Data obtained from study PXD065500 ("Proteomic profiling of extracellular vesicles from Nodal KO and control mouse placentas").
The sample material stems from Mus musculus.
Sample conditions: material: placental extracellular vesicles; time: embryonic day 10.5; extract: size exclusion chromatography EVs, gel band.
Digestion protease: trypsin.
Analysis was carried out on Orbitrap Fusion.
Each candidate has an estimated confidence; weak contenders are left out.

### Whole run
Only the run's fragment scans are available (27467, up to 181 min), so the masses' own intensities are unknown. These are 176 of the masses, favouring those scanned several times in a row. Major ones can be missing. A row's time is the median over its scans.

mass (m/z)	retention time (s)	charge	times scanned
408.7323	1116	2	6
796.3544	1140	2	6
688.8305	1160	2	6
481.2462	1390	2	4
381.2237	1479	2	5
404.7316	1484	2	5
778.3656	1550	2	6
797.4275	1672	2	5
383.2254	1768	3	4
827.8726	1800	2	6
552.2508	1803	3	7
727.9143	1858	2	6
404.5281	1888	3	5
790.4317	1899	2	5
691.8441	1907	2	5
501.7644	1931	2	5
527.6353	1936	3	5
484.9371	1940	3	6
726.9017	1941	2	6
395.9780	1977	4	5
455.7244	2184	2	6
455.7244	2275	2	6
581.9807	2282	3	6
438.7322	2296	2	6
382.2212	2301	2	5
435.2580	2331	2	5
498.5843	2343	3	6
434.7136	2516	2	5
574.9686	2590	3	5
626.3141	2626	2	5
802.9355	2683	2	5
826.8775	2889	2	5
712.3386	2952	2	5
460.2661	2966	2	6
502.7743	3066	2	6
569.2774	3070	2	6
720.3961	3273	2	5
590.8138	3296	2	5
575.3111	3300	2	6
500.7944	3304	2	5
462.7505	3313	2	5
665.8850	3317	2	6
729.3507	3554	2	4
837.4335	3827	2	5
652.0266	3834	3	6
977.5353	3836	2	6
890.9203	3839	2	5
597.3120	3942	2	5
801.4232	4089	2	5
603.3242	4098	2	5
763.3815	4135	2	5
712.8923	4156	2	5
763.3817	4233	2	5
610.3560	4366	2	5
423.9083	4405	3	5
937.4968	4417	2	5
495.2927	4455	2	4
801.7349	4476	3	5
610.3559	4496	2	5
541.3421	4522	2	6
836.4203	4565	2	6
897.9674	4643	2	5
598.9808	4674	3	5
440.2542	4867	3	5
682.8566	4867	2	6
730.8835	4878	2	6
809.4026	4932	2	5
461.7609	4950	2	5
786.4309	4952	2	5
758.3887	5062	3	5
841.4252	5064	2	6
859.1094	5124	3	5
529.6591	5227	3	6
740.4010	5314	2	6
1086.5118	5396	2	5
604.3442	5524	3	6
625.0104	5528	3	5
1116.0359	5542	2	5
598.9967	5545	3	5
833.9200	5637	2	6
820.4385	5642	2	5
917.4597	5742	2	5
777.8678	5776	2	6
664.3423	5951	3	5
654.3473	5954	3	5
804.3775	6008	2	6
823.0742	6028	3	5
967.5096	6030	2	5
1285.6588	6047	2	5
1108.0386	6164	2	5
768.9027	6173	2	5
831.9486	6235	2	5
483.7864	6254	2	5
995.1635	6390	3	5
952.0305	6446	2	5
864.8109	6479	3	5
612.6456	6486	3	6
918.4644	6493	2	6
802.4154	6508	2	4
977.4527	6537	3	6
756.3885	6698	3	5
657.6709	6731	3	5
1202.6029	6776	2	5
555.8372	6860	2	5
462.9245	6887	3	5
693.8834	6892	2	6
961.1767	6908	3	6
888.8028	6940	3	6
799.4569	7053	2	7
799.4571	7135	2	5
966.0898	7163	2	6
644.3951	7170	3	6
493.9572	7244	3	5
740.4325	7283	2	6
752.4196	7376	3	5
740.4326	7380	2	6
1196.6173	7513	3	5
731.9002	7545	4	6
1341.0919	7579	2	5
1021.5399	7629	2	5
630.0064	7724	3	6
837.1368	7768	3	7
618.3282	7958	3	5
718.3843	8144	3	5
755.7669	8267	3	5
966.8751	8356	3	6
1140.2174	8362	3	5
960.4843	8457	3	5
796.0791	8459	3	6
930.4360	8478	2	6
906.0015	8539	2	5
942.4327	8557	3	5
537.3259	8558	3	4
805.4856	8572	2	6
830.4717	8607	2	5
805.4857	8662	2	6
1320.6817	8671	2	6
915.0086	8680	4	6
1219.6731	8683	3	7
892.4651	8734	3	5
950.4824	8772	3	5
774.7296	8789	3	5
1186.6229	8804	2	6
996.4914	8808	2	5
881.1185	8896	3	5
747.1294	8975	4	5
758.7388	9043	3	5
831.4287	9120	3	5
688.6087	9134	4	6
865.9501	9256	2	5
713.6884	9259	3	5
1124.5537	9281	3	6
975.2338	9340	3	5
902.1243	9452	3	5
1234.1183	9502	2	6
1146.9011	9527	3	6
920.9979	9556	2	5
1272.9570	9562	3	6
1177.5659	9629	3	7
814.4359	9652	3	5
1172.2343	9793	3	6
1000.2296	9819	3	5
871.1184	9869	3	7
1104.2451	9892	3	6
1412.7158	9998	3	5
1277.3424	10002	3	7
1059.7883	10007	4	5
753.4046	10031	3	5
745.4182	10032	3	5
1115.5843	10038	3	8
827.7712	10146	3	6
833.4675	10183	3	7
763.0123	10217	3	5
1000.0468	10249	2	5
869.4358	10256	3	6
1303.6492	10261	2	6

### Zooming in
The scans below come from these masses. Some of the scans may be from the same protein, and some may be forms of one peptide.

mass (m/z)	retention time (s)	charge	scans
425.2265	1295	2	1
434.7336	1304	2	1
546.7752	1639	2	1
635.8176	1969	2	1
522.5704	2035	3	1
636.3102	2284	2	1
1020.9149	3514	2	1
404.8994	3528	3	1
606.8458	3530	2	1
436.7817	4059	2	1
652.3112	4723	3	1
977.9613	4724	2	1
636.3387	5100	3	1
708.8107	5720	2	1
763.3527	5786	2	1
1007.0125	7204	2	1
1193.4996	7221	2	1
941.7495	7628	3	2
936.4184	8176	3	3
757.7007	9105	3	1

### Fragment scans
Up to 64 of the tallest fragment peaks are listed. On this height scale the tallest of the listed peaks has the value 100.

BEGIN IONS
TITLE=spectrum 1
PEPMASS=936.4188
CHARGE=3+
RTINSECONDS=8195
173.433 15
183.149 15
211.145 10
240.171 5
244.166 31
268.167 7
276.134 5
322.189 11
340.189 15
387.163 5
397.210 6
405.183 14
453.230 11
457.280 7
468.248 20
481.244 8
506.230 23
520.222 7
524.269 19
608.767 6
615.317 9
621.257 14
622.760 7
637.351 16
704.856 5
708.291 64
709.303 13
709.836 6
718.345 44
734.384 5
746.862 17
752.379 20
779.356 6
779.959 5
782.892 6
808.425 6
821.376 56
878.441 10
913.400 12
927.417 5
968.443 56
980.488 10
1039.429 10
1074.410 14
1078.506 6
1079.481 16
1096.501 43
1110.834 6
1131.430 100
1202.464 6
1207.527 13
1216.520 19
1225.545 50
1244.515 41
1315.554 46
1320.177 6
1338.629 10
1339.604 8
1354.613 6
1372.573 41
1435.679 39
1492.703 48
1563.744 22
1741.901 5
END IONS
Best match: AIHMALDC[+58.0055]C[+58.0055]GIAGPLEQFISDTC[+58.0055]PK (90%)
From: CD9 antigen (Cd9, P40240)
Peak annotations:
183.149 → int(PL-CO)
211.145 → int(PL)
244.166 → y2
268.167 → int(GPL)
276.134 → int(QF)
322.189 → b3
340.189 → int(PLE)
397.210 → int(GPLE)
405.183 → y3
453.230 → b4
468.248 → int(PLEQ)
506.230 → y4
524.269 → b5
615.317 → int(PLEQF)
621.257 → y5
622.760 → b11 2+
637.351 → b6
708.291 → y6
709.303 → y6 isotope
709.836 → y12-NH3 2+
718.345 → y12 2+
746.862 → y13 2+
752.379 → b7
821.376 → y7
913.400 → b8
968.443 → y8
1074.410 → b9
1079.481 → y9-NH3
1096.501 → y9
1131.430 → b10
1207.527 → y10-H2O
1216.520 → a11
1225.545 → y10
1244.515 → b11
1315.554 → b12
1338.629 → y11
1372.573 → b13
1435.679 → y12
1492.703 → y13
1563.744 → y14

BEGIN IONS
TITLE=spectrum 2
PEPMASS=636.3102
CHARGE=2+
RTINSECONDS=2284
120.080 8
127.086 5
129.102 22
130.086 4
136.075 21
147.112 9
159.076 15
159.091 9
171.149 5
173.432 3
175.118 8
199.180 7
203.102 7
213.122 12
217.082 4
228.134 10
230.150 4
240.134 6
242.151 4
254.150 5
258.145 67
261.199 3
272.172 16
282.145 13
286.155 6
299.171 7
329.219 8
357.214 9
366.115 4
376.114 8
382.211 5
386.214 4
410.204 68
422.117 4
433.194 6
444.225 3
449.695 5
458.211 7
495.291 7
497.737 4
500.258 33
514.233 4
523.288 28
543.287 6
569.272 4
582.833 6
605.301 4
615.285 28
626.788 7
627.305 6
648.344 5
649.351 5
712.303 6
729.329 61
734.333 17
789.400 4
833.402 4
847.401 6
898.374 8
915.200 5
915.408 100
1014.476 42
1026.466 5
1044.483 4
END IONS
Best match: TGVVWNN[Deamidated]NNPR (85%)
From: Perforin-1 (Prf1, P10820)
Peak annotations:
159.076 → b2
159.091 → imm W
175.118 → y1
230.150 → a3
240.134 → b3-H2O
258.145 → b3
272.172 → y2
286.155 → int(VW)
329.219 → a4
357.214 → b4
386.214 → y3
449.695 → y7-NH3 2+
458.211 → y7 2+
500.258 → y4
615.285 → y5
627.305 → parent-H2O 2+
712.303 → y6-NH3
729.329 → y6
898.374 → y7-NH3
915.408 → y7
1014.476 → y8

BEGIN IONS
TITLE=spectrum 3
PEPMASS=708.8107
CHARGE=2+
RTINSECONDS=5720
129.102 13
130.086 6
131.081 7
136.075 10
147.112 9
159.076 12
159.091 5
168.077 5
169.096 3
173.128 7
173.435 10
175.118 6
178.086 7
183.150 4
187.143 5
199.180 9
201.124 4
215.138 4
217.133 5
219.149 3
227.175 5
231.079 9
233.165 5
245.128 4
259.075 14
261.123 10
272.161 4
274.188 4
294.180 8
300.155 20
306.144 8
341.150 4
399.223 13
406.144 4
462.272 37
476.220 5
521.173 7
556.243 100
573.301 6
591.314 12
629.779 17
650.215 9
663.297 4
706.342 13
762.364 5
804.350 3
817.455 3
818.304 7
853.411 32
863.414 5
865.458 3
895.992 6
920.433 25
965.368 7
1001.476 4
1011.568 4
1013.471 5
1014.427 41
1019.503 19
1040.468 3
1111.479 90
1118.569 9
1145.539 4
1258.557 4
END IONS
Best match: SAFPC[+58.0055]FDEPAFK (90%)
From: Leucyl-cystinyl aminopeptidase (Lnpep, Q8C129)
Peak annotations:
129.102 → y1-H2O
130.086 → y1-NH3
131.081 → a2
147.112 → y1
159.076 → b2
169.096 → int(PA)
217.133 → int(FP-CO)
231.079 → int(PC[+58.0055]-CO)
245.128 → int(FP)
259.075 → int(PC[+58.0055])
294.180 → y2
306.144 → b3
406.144 → int(FPC[+58.0055])
462.272 → y4
521.173 → int(PC[+58.0055]FD)
556.243 → y9 2+
573.301 → y5-H2O
591.314 → y5
629.779 → y10 2+
650.215 → int(PC[+58.0055]FDE)
706.342 → y6
853.411 → y7
1014.427 → y8
1111.479 → y9
1258.557 → y10

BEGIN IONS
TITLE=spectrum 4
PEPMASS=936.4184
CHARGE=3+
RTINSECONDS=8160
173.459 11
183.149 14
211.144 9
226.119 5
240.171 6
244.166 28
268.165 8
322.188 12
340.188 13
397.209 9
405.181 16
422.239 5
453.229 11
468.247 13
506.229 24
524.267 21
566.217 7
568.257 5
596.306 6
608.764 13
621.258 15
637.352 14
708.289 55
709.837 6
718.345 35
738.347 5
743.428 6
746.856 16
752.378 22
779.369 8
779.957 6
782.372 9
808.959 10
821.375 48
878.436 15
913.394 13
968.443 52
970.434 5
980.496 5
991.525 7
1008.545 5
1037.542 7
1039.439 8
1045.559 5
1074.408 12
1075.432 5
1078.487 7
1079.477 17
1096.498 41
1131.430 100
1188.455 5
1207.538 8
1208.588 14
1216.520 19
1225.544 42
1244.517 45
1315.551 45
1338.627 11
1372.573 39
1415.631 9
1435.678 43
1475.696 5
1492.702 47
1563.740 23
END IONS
Same precursor as scan 1. The peaks in common include that scan's y9, y10, y11, y12, y12 2+, y13, y13 2+ and y14.
Best match: AIHMALDC[+58.0055]C[+58.0055]GIAGPLEQFISDTC[+58.0055]PK (90%)
From: CD9 antigen (Cd9, P40240)
Peak annotations:
183.149 → int(PL-CO)
211.144 → int(PL)
226.119 → int(AGP)
244.166 → y2
268.165 → int(GPL)
322.188 → b3
340.188 → int(PLE)
397.209 → int(GPLE)
405.181 → y3
453.229 → b4
468.247 → int(PLEQ)
506.229 → y4
524.267 → b5
566.217 → b10 2+
621.258 → y5
637.352 → b6
708.289 → y6
709.837 → y12-NH3 2+
718.345 → y12 2+
738.347 → y13-NH3 2+
746.856 → y13 2+
752.378 → b7
782.372 → y14 2+
821.375 → y7
913.394 → b8
968.443 → y8
1074.408 → b9
1078.487 → y9-H2O
1079.477 → y9-NH3
1096.498 → y9
1131.430 → b10
1207.538 → y10-H2O
1216.520 → a11
1225.544 → y10
1244.517 → b11
1315.551 → b12
1338.627 → y11
1372.573 → b13
1435.678 → y12
1492.702 → y13
1563.740 → y14

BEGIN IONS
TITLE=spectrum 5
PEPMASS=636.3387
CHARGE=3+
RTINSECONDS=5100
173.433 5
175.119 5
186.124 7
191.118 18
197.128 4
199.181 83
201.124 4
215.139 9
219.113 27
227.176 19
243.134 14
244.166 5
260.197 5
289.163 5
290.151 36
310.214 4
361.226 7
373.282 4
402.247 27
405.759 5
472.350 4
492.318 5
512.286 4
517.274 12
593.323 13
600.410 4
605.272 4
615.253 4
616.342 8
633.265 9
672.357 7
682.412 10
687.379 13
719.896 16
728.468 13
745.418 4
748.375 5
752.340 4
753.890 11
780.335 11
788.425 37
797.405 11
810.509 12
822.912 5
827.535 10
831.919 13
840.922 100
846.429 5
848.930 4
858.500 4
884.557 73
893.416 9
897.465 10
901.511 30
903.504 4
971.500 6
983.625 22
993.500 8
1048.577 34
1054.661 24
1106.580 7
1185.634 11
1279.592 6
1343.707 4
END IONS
Best match: LISSYGTHFITAVDLGGR (99%)
From: Perforin-1 (Prf1, P10820)
Peak annotations:
175.119 → y1
197.128 → int(IT-H2O)
199.181 → a2
201.124 → int(IS)
215.139 → int(IT)
227.176 → b2
289.163 → y3
402.247 → y4
517.274 → y5
593.323 → y11 2+
616.342 → y6
672.357 → y13 2+
687.379 → y7
753.890 → y14 2+
788.425 → y8
797.405 → y15 2+
831.919 → y16-H2O 2+
840.922 → y16 2+
897.465 → y17 2+
901.511 → y9
1048.577 → y10
1185.634 → y11
1343.707 → y13

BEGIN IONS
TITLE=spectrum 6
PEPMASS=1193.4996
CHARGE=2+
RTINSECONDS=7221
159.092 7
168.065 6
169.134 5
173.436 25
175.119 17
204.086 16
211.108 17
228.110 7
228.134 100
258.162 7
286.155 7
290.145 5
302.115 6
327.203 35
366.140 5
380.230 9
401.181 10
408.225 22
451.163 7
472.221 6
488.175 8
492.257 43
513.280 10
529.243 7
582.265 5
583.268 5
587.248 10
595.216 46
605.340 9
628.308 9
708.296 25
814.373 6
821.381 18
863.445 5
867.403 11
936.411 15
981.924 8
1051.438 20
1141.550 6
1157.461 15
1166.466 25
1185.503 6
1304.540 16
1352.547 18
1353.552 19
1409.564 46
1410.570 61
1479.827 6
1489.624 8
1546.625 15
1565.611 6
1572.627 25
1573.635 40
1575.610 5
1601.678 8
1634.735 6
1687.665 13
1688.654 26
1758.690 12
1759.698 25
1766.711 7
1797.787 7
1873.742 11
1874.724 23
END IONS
Best match: VQVWDADYGWDDDLLGSC[+58.0055]DR (90%)
From: Perforin-1 (Prf1, P10820)
Peak annotations:
159.092 → imm W
175.119 → y1
211.108 → b2-NH3
228.134 → b2
258.162 → int(VW-CO)
286.155 → int(VW)
290.145 → y2
302.115 → int(WD)
327.203 → b3
401.181 → int(VWD)
451.163 → y3
472.221 → int(VWDA)
488.175 → int(WDAD)
513.280 → b4
529.243 → int(QVWD)
595.216 → y5
628.308 → b5
708.296 → y6
814.373 → b7
821.381 → y7
936.411 → y8
1051.438 → y9
1166.466 → y10
1352.547 → y11
1353.552 → y11 isotope
1409.564 → y12
1410.570 → y12 isotope
1565.611 → b13
1572.627 → y13
1573.635 → y13 isotope
1687.665 → y14
1758.690 → y15
1759.698 → y15 isotope
1873.742 → y16
1874.724 → y16 isotope

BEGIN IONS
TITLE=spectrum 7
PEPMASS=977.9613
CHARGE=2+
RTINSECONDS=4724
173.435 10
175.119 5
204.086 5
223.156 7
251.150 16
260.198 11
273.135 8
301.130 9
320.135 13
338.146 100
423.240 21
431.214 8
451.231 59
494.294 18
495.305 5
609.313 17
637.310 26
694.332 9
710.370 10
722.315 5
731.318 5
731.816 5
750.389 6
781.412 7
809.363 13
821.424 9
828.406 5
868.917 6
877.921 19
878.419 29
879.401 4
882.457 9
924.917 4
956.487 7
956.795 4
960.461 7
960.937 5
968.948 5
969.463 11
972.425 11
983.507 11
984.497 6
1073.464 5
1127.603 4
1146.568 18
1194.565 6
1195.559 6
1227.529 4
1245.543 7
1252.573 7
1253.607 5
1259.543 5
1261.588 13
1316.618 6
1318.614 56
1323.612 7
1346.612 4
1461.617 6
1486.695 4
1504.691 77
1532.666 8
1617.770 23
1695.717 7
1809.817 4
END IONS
Best match: AEHLWGDYTTATDAYLK (99%)
From: Perforin-1 (Prf1, P10820)
Peak annotations:
223.156 → int(HL-CO)
251.150 → int(HL)
260.198 → y2
320.135 → b3-H2O
338.146 → b3
423.240 → a4
451.231 → b4
494.294 → y4
495.305 → y4 isotope
609.313 → y5
637.310 → b5
694.332 → b6
710.370 → y6
722.315 → b13-H2O 2+
731.318 → b13 2+
731.816 → b13 2+ isotope
781.412 → y7
809.363 → b7
868.917 → y15-H2O 2+
877.921 → y15 2+
878.419 → y15 2+ isotope
882.457 → y8
968.948 → parent-H2O 2+
969.463 → parent-NH3 2+
972.425 → b8
983.507 → y9
984.497 → y9 isotope
1073.464 → b9
1146.568 → y10
1227.529 → b11-H2O
1245.543 → b11
1261.588 → y11
1318.614 → y12
1346.612 → b12
1461.617 → b13
1486.695 → y13-H2O
1504.691 → y13
1532.666 → b14
1617.770 → y14
1695.717 → b15

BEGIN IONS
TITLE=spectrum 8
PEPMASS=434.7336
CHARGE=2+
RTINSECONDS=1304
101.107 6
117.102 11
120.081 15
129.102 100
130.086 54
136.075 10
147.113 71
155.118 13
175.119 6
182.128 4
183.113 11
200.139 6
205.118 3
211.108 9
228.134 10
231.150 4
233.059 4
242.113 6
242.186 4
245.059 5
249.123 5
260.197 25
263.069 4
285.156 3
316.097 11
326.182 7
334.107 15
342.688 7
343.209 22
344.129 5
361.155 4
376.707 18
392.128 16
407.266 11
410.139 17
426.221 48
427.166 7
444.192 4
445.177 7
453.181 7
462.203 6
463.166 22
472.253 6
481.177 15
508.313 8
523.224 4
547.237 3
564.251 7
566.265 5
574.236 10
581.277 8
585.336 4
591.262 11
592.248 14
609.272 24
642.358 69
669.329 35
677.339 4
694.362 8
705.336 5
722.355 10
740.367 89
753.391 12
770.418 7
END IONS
Best match: KAC[+58.0055]TFIK (90%)
From: Dolichyl-diphosphooligosaccharide--protein glycosyltransferase subunit 2 (Rpn2, Q9DBG6)
Peak annotations:
101.107 → a1
120.081 → imm F
129.102 → y1-H2O
130.086 → y1-NH3
147.113 → y1
182.128 → b2-H2O
183.113 → b2-NH3
200.139 → b2
233.059 → int(AC[+58.0055])
242.186 → y2-H2O
245.059 → int(C[+58.0055]T-H2O)
249.123 → int(TF)
260.197 → y2
263.069 → int(C[+58.0055]T)
316.097 → int(AC[+58.0055]T-H2O)
334.107 → int(AC[+58.0055]T)
344.129 → b3-NH3
361.155 → b3
392.128 → int(C[+58.0055]TF-H2O)
407.266 → y3
410.139 → int(C[+58.0055]TF)
426.221 → parent-NH3 2+
444.192 → b4-H2O
445.177 → b4-NH3
462.203 → b4
481.177 → int(AC[+58.0055]TF)
508.313 → y4
523.224 → int(C[+58.0055]TFI)
581.277 → a5
591.262 → b5-H2O
592.248 → b5-NH3
609.272 → b5
669.329 → y5
694.362 → a6
705.336 → b6-NH3
722.355 → b6
740.367 → y6

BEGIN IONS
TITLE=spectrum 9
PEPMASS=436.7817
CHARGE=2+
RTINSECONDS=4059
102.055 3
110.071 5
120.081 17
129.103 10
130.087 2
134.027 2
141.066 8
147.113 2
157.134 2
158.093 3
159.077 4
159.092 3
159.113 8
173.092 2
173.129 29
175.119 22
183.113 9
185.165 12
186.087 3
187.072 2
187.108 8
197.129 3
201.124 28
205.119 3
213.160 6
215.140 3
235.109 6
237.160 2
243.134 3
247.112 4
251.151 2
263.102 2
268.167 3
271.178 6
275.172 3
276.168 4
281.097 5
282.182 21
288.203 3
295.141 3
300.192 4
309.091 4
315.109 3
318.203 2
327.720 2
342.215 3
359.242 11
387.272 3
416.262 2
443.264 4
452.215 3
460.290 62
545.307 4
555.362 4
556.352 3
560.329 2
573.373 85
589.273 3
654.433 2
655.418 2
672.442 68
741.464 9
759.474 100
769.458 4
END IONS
Best match: ISVLTALR (99%)
From: Perforin-1 (Prf1, P10820)
Peak annotations:
158.093 → y1-NH3
159.113 → int(SV-CO)
173.092 → int(TA)
173.129 → a2
175.119 → y1
183.113 → b2-H2O
185.165 → int(VL-CO)
187.108 → int(SV)
197.129 → int(LT-H2O)
201.124 → b2
213.160 → int(VL)
215.140 → int(LT)
271.178 → y2-NH3
282.182 → b3-H2O
288.203 → y2
300.192 → b3
327.720 → y6-H2O 2+
342.215 → y3-NH3
359.242 → y3
443.264 → y4-NH3
460.290 → y4
555.362 → y5-H2O
556.352 → y5-NH3
573.373 → y5
654.433 → y6-H2O
655.418 → y6-NH3
672.442 → y6
741.464 → y7-H2O
759.474 → y7

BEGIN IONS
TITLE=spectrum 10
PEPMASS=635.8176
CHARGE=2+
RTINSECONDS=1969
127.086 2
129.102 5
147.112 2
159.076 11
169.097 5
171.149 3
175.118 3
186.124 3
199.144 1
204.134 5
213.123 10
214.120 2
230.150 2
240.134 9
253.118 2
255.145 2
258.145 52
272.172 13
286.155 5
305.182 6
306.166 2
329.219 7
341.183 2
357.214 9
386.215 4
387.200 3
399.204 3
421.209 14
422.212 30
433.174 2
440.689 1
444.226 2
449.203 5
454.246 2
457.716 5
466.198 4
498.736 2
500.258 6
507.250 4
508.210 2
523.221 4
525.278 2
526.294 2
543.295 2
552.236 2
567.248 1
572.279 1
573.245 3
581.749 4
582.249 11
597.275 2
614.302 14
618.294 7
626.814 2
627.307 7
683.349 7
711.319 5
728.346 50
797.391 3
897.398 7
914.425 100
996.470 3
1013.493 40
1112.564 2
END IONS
Relative to scan 2, this peptide measures about 0.99 Da lighter. The peaks in common include that scan's b2, b3, b4, y1, y2, y3 and y4. Shifted by that mass, divided by the ion's charge: that scan's y5 to 614.302, y6 to 728.346, y7 to 914.425, y7 2+ to 457.716, y8 to 1013.493.
Best match: TGVVWNNNNPR (99%)
From: Perforin-1 (Prf1, P10820)
Peak annotations:
159.076 → b2
171.149 → int(VV-CO)
175.118 → y1
199.144 → int(VV)
230.150 → a3
240.134 → b3-H2O
255.145 → y2-NH3
258.145 → b3
272.172 → y2
286.155 → int(VW)
329.219 → a4
357.214 → b4
386.215 → y3
449.203 → y7-NH3 2+
457.716 → y7 2+
498.736 → y8-NH3 2+
500.258 → y4
507.250 → y8 2+
525.278 → b5-H2O
543.295 → b5
597.275 → y5-NH3
614.302 → y5
626.814 → parent-H2O 2+
627.307 → parent-NH3 2+
711.319 → y6-NH3
728.346 → y6
897.398 → y7-NH3
914.425 → y7
996.470 → y8-NH3
1013.493 → y8
1112.564 → y9

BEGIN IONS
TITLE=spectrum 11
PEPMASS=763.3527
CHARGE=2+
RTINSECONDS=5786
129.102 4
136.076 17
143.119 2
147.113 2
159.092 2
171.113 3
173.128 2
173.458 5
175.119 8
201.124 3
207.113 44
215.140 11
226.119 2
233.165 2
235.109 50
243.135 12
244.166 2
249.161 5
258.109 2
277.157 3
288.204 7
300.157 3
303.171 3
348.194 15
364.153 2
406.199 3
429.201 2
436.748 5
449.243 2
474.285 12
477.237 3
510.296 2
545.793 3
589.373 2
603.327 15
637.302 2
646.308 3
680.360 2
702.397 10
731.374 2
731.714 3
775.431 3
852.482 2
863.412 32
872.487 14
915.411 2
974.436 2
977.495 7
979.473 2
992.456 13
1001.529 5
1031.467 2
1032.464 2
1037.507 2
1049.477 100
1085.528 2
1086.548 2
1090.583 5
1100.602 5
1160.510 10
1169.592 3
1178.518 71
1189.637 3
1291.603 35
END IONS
Best match: AYLEGEC[+58.0055]VEWLR (90%)
From: H-2 class I histocompatibility antigen, K-D alpha chain (H2-K1, P01902) (or a close relative)
Peak annotations:
136.076 → imm Y
159.092 → imm W
175.119 → y1
207.113 → a2
215.140 → int(LE-CO)
235.109 → b2
243.135 → int(LE)
249.161 → int(YL-CO)
277.157 → int(YL)
288.204 → y2
300.157 → int(LEG)
348.194 → b3
406.199 → int(YLE)
429.201 → int(LEGE)
449.243 → a4
474.285 → y3
477.237 → b4
603.327 → y4
637.302 → y10-H2O 2+
646.308 → y10 2+
702.397 → y5
863.412 → y6
974.436 → y7-H2O
992.456 → y7
1031.467 → y8-H2O
1032.464 → y8-H2O isotope
1049.477 → y8
1160.510 → y9-H2O
1178.518 → y9
1291.603 → y10

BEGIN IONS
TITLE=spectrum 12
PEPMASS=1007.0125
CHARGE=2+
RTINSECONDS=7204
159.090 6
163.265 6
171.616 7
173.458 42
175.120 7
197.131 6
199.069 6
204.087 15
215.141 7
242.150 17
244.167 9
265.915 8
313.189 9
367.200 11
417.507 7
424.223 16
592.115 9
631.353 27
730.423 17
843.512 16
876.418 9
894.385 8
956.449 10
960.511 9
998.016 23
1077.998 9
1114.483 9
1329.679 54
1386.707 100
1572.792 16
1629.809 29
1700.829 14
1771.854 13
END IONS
Best match: QLAAGWGPC[+58.0055]EVLVSNALAR (90%)
From: Lysosomal alpha-mannosidase (Man2b1, O09159)
Peak annotations:
159.090 → imm W
175.120 → y1
242.150 → b2
313.189 → b3
367.200 → b4-NH3
424.223 → b5-NH3
631.353 → y6
730.423 → y7
843.512 → y8
998.016 → parent-H2O 2+
1329.679 → y12
1386.707 → y13
1572.792 → y14
1629.809 → y15
1700.829 → y16
1771.854 → y17

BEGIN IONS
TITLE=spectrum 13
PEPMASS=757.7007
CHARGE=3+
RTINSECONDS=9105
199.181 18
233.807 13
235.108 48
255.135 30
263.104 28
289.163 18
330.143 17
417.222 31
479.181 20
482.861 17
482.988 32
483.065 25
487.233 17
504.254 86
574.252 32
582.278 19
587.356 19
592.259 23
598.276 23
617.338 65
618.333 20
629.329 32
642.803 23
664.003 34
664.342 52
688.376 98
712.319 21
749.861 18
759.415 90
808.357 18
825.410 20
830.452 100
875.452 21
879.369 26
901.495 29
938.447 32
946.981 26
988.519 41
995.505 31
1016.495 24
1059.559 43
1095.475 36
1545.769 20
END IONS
Best match: N[Deamidated]FESLSEAFSVASAAAALSQNR (98%)
From: Dolichyl-diphosphooligosaccharide--protein glycosyltransferase subunit 2 (Rpn2, Q9DBG6)
Peak annotations:
235.108 → a2
263.104 → b2
289.163 → y2
330.143 → int(SQN)
417.222 → y3
479.181 → b4
487.233 → y4-NH3
504.254 → y4
574.252 → b5-H2O
592.259 → b5
617.338 → y5
618.333 → y5 isotope
688.376 → y6
759.415 → y7
830.452 → y8
879.369 → b8
901.495 → y9
988.519 → y10
1059.559 → y11
1095.475 → b10-H2O

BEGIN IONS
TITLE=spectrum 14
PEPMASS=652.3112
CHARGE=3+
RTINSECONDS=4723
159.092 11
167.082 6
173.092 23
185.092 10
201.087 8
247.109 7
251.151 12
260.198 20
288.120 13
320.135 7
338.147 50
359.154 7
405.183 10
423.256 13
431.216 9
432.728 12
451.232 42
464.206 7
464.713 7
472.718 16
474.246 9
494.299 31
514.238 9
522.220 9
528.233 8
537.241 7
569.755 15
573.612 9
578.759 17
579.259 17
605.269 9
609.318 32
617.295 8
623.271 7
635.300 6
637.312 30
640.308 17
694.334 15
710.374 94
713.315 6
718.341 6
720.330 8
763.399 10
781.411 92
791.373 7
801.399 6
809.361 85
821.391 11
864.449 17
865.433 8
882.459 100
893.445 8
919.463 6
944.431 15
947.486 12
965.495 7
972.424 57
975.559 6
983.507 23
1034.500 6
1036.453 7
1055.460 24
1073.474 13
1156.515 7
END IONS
The same neutral mass as scan 7, in a different charge state and at about the same time. Recurring here: that scan's b8, b9, y2, y4, y6, y7, y8 and y9.
Best match: AEHLWGDYTTATDAYLK (99%)
From: Perforin-1 (Prf1, P10820)
Peak annotations:
159.092 → imm W
173.092 → a2
201.087 → b2
251.151 → int(HL)
260.198 → y2
288.120 → int(ATD)
320.135 → b3-H2O
338.147 → b3
359.154 → int(ATDA)
405.183 → b7 2+
432.728 → y8-H2O 2+
451.232 → b4
494.299 → y4
528.233 → b9-H2O 2+
537.241 → b9 2+
578.759 → b10-H2O 2+
579.259 → b10-H2O 2+ isotope
609.318 → a5
637.312 → b5
694.334 → b6
710.374 → y6
763.399 → y7-H2O
781.411 → y7
809.361 → b7
864.449 → y8-H2O
865.433 → y8-NH3
882.459 → y8
944.431 → a8
965.495 → y9-H2O
972.424 → b8
983.507 → y9
1055.460 → b9-H2O
1073.474 → b9
1156.515 → b10-H2O

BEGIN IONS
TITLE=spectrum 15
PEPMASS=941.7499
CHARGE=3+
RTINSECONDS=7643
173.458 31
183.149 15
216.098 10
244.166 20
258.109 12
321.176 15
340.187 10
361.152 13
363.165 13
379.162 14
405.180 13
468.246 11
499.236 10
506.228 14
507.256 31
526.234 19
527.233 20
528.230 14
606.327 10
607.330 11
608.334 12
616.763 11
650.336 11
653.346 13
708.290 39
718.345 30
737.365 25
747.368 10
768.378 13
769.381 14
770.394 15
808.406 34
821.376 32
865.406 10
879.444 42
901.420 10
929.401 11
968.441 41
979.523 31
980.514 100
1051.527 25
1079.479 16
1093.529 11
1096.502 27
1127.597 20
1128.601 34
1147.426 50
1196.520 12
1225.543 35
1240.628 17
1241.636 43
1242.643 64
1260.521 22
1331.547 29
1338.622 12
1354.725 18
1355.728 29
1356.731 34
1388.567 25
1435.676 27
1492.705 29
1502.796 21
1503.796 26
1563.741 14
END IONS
Against scan 1, the neutral mass is about 15.99 Da heavier. The peaks in common include scan 1's y8, y9, y10, y11, y12, y12 2+, y13 and y14. Moved by the same mass: that scan's b6 to 653.346, b7 to 768.378, b10 to 1147.426, b11 to 1260.521, b12 to 1331.547.
Best match: AIHM[+15.9949]ALDC[+58.0055]C[+58.0055]GIAGPLEQFISDTC[+58.0055]PK (90%)
From: CD9 antigen (Cd9, P40240)
Peak annotations:
244.166 → y2
340.187 → int(PLE)
405.180 → y3
468.246 → int(PLEQ)
506.228 → y4
653.346 → b6
708.290 → y6
718.345 → y12 2+
768.378 → b7
821.376 → y7
968.441 → y8
1079.479 → y9-NH3
1096.502 → y9
1147.426 → b10
1196.520 → b11-CH4SO
1225.543 → y10
1260.521 → b11
1331.547 → b12
1338.622 → y11
1388.567 → b13
1435.676 → y12
1492.705 → y13
1563.741 → y14

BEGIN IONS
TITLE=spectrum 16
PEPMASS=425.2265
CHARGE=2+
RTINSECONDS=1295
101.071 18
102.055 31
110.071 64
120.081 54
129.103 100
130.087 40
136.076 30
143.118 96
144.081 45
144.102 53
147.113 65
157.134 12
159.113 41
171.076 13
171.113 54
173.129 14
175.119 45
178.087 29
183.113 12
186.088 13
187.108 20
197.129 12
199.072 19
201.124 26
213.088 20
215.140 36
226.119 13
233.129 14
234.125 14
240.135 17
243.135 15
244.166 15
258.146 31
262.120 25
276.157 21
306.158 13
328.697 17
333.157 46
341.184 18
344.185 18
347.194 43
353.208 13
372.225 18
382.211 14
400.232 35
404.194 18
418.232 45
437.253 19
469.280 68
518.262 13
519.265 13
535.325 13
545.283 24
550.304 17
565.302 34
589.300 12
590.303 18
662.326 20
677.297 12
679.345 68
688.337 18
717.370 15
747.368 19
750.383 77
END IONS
Best match: VANFAAEK (99%)
From: Perforin-1 (Prf1, P10820)
Peak annotations:
102.055 → imm E
120.081 → imm F
129.103 → y1-H2O
130.087 → y1-NH3
143.118 → a2
147.113 → y1
171.113 → b2
258.146 → y2-H2O
276.157 → y2
333.157 → int(ANF)
347.194 → y3
404.194 → int(ANFA)
418.232 → y4
565.302 → y5
679.345 → y6
750.383 → y7

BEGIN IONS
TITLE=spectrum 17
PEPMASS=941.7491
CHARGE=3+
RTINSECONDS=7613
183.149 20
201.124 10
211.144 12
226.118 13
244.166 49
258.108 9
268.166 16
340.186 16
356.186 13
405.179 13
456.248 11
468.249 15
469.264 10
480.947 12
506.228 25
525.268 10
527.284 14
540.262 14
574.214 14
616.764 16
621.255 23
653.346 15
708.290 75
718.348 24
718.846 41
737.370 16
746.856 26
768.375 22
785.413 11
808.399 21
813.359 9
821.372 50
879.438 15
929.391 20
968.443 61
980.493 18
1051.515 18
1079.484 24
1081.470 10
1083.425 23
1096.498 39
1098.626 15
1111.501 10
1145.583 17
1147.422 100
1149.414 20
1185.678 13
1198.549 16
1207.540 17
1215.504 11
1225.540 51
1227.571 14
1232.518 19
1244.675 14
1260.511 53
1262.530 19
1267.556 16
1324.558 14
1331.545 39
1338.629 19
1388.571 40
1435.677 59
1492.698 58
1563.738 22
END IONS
The same precursor as scan 15. Shared peaks include that scan's y8, y9, y10, y11, y12, y12 2+, y13 and y14.
Best match: AIHM[+15.9949]ALDC[+58.0055]C[+58.0055]GIAGPLEQFISDTC[+58.0055]PK (90%)
From: CD9 antigen (Cd9, P40240)
Peak annotations:
183.149 → int(PL-CO)
201.124 → int(IS)
211.144 → int(PL)
226.118 → int(AGP)
244.166 → y2
258.108 → int(EQ)
268.166 → int(GPL)
340.186 → int(PLE)
405.179 → y3
468.249 → int(PLEQ)
506.228 → y4
540.262 → b5
574.214 → b10 2+
621.255 → y5
653.346 → b6
708.290 → y6
718.348 → y12 2+
746.856 → y13 2+
768.375 → b7
821.372 → y7
929.391 → b8
968.443 → y8
1079.484 → y9-NH3
1083.425 → b10-CH4SO
1096.498 → y9
1147.422 → b10
1207.540 → y10-H2O
1225.540 → y10
1232.518 → a11
1260.511 → b11
1267.556 → b12-CH4SO
1324.558 → b13-CH4SO
1331.545 → b12
1338.629 → y11
1388.571 → b13
1435.677 → y12
1492.698 → y13
1563.738 → y14

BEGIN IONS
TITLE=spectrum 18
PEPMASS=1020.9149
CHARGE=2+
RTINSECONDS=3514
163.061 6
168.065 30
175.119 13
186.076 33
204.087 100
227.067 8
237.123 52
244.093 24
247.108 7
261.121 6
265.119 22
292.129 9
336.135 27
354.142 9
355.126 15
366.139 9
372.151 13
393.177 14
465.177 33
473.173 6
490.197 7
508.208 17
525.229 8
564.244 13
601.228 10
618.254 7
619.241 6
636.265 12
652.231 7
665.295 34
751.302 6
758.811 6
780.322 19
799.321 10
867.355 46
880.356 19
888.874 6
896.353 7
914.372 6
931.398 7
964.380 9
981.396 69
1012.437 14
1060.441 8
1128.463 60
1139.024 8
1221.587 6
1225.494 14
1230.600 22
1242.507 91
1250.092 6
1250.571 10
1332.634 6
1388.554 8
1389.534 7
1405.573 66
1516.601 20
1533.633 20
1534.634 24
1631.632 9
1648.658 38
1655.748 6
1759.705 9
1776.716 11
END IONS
Best match: TYQDQYNFNSDTVEC[+58.0055]R (90%)
From: Perforin-1 (Prf1, P10820)
Peak annotations:
175.119 → y1
237.123 → a2
244.093 → int(QD)
247.108 → b2-H2O
265.119 → b2
292.129 → int(YQ)
336.135 → y2
372.151 → int(QDQ)
393.177 → b3
465.177 → y3
490.197 → b4-H2O
508.208 → b4
564.244 → y4
618.254 → b5-H2O
619.241 → b5-NH3
636.265 → b5
665.295 → y5
758.811 → y12-NH3 2+
780.322 → y6
799.321 → b6
867.355 → y7
880.356 → y14-NH3 2+
896.353 → b7-NH3
981.396 → y8
1060.441 → b8
1128.463 → y9
1242.507 → y10
1388.554 → y11-NH3
1389.534 → y11-NH3 isotope
1405.573 → y11
1516.601 → y12-NH3
1533.633 → y12
1534.634 → y12 isotope
1631.632 → y13-NH3
1648.658 → y13
1759.705 → y14-NH3
1776.716 → y14

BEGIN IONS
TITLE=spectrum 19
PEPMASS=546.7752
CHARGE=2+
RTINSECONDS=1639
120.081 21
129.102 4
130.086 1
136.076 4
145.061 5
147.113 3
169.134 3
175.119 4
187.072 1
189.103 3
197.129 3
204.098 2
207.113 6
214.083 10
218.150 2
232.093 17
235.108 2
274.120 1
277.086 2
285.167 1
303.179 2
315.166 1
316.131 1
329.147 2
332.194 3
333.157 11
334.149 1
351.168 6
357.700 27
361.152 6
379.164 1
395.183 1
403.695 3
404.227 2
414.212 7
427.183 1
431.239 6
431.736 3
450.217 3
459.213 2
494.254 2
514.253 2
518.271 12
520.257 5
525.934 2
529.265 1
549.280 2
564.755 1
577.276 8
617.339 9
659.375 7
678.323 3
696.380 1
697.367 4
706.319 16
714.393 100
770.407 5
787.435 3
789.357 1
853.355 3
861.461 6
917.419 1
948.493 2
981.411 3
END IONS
Best match: SGSFPVNTQR (99%)
From: Perforin-1 (Prf1, P10820)
Peak annotations:
120.081 → imm F
145.061 → b2
169.134 → int(PV-CO)
175.119 → y1
197.129 → int(PV)
204.098 → a3
207.113 → int(SF-CO)
214.083 → b3-H2O
232.093 → b3
235.108 → int(SF)
303.179 → y2
315.166 → int(VNT)
351.168 → a4
357.700 → y6 2+
361.152 → b4-H2O
379.164 → b4
404.227 → y3
431.239 → y7 2+
431.736 → y7 2+ isotope
494.254 → y9-H2O 2+
518.271 → y4
617.339 → y5
696.380 → y6-H2O
697.367 → y6-NH3
714.393 → y6
861.461 → y7
948.493 → y8
Probably mixed in: RQEYEM[Oxidation]QLDVNAK (3+), giving y1 147.113, y2 218.150, b2 285.167, y3 332.194, b3 414.212, b4 577.276, y6 659.375, b5 706.319, y7 787.435, b6 853.355, b7 981.411

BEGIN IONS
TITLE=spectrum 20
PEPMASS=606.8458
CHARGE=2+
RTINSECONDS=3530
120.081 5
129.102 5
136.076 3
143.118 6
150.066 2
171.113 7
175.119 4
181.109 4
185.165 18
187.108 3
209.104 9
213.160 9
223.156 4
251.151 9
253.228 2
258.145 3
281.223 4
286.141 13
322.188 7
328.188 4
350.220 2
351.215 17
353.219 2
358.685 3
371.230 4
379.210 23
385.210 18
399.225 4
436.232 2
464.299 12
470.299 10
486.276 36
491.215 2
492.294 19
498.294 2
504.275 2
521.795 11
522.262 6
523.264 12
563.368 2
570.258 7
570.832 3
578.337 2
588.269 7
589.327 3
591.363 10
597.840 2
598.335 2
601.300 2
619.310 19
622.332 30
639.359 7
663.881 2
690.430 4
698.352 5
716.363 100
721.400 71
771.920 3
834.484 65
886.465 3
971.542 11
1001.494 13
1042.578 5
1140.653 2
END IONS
Best match: GLAHLVVSNFR (99%)
From: Perforin-1 (Prf1, P10820)
Peak annotations:
120.081 → imm F
143.118 → a2
171.113 → b2
175.119 → y1
181.109 → int(AH-CO)
185.165 → int(LV-CO)
187.108 → int(VS)
209.104 → int(AH)
213.160 → int(LV)
223.156 → int(HL-CO)
251.151 → int(HL)
322.188 → y2
350.220 → int(HLV)
351.215 → a4
379.210 → b4
436.232 → y3
464.299 → a5
486.276 → y8 2+
492.294 → b5
521.795 → y9 2+
523.264 → y4
563.368 → a6
578.337 → y10 2+
591.363 → b6
597.840 → parent-H2O 2+
598.335 → parent-NH3 2+
622.332 → y5
690.430 → b7
721.400 → y6
834.484 → y7
971.542 → y8
1042.578 → y9

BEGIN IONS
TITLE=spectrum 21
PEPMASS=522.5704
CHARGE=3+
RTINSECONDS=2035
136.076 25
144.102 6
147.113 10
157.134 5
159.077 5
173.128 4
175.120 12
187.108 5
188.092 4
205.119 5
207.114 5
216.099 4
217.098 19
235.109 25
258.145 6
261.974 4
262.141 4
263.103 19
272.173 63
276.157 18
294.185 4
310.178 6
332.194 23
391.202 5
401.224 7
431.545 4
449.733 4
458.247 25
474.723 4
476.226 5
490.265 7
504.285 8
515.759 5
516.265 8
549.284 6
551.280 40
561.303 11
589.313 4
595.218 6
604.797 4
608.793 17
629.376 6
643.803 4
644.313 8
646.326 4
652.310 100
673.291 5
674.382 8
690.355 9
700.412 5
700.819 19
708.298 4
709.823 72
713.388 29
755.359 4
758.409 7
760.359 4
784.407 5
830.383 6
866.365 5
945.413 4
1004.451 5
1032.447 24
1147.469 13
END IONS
Best match: FDSDADNPRFEPR (99%)
From: H-2 class I histocompatibility antigen, K-D alpha chain (H2-K1, P01902)
Peak annotations:
175.120 → y1
235.109 → a2
263.103 → b2
272.173 → y2
449.733 → y7-NH3 2+
458.247 → y7 2+
515.759 → y8 2+
551.280 → y9 2+
608.793 → y10 2+
643.803 → y11-NH3 2+
652.310 → y11 2+
700.819 → y12-H2O 2+
709.823 → y12 2+
784.407 → y6-NH3

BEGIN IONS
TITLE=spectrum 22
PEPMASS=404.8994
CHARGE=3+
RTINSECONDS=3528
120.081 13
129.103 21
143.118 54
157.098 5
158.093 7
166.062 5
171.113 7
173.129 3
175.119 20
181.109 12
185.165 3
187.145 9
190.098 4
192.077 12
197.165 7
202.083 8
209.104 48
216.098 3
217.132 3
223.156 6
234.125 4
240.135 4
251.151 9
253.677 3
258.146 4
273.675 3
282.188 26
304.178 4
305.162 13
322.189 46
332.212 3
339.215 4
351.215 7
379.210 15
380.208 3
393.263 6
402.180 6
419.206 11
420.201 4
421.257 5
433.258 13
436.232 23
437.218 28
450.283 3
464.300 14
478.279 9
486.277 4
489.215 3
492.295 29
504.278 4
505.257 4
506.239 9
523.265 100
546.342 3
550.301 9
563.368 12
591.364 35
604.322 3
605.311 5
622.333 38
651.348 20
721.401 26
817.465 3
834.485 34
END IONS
The same neutral mass as scan 20, at another charge and at about the same time. Shared peaks include that scan's y1, y2, y3, y4, y5, y6, y7 and y8 2+.
Best match: GLAHLVVSNFR (99%)
From: Perforin-1 (Prf1, P10820)
Peak annotations:
120.081 → imm F
143.118 → a2
158.093 → y1-NH3
171.113 → b2
175.119 → y1
181.109 → int(AH-CO)
202.083 → int(SN)
209.104 → int(AH)
223.156 → int(HL-CO)
251.151 → int(HL)
304.178 → y2-H2O
305.162 → y2-NH3
322.189 → y2
351.215 → a4
379.210 → b4
380.208 → b4 isotope
419.206 → y3-NH3
421.257 → int(AHLV)
436.232 → y3
464.300 → a5
486.277 → y8 2+
492.295 → b5
505.257 → y4-H2O
506.239 → y4-NH3
523.265 → y4
563.368 → a6
591.364 → b6
604.322 → y5-H2O
605.311 → y5-NH3
622.333 → y5
721.401 → y6
817.465 → y7-NH3
834.485 → y7

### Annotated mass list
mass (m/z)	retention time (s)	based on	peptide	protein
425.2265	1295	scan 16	VANFAAEK	Prf1
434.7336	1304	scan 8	KAC[+58.0055]TFIK	Rpn2
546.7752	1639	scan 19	SGSFPVNTQR	Prf1
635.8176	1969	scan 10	TGVVWNNNNPR	Prf1
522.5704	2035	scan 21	FDSDADNPRFEPR	H2-K1
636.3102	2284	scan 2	TGVVWNN[Deamidated]NNPR	Prf1
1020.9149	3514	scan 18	TYQDQYNFNSDTVEC[+58.0055]R	Prf1
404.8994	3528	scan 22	GLAHLVVSNFR	Prf1
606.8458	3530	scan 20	GLAHLVVSNFR	Prf1
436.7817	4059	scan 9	ISVLTALR	Prf1
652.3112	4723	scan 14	AEHLWGDYTTATDAYLK	Prf1
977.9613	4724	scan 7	AEHLWGDYTTATDAYLK	Prf1
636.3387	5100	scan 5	LISSYGTHFITAVDLGGR	Prf1
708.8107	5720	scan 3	SAFPC[+58.0055]FDEPAFK	Lnpep
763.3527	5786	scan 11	AYLEGEC[+58.0055]VEWLR	H2-K1 (or a close relative)
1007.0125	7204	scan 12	QLAAGWGPC[+58.0055]EVLVSNALAR	Man2b1
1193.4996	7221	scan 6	VQVWDADYGWDDDLLGSC[+58.0055]DR	Prf1
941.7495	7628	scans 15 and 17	AIHM[+15.9949]ALDC[+58.0055]C[+58.0055]GIAGPLEQFISDTC[+58.0055]PK	Cd9
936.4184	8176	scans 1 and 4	AIHMALDC[+58.0055]C[+58.0055]GIAGPLEQFISDTC[+58.0055]PK	Cd9
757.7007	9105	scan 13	N[Deamidated]FESLSEAFSVASAAAALSQNR	Rpn2

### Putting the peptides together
- Scans 2, 5, 6, 7, 9, 10, 14, 16, 18, 19, 20 and 22: 9 peptides of Perforin-1 (Prf1, P10820). These scans cover residues 55-64, 153-176, 214-239, 412-439, 449-459 and 479-498 of its 554 residues.
- Scans 8 and 13: 2 peptides of Dolichyl-diphosphooligosaccharide--protein glycosyltransferase subunit 2 (Rpn2, Q9DBG6). These scans cover residues 70-76 and 245-266 of its 631 residues.
- Scans 11 and 21: 2 peptides of H-2 class I histocompatibility antigen, K-D alpha chain (H2-K1, P01902). These scans cover residues 57-69 and 179-190 of its 368 residues. 1 of the peptides could also come from a close relative.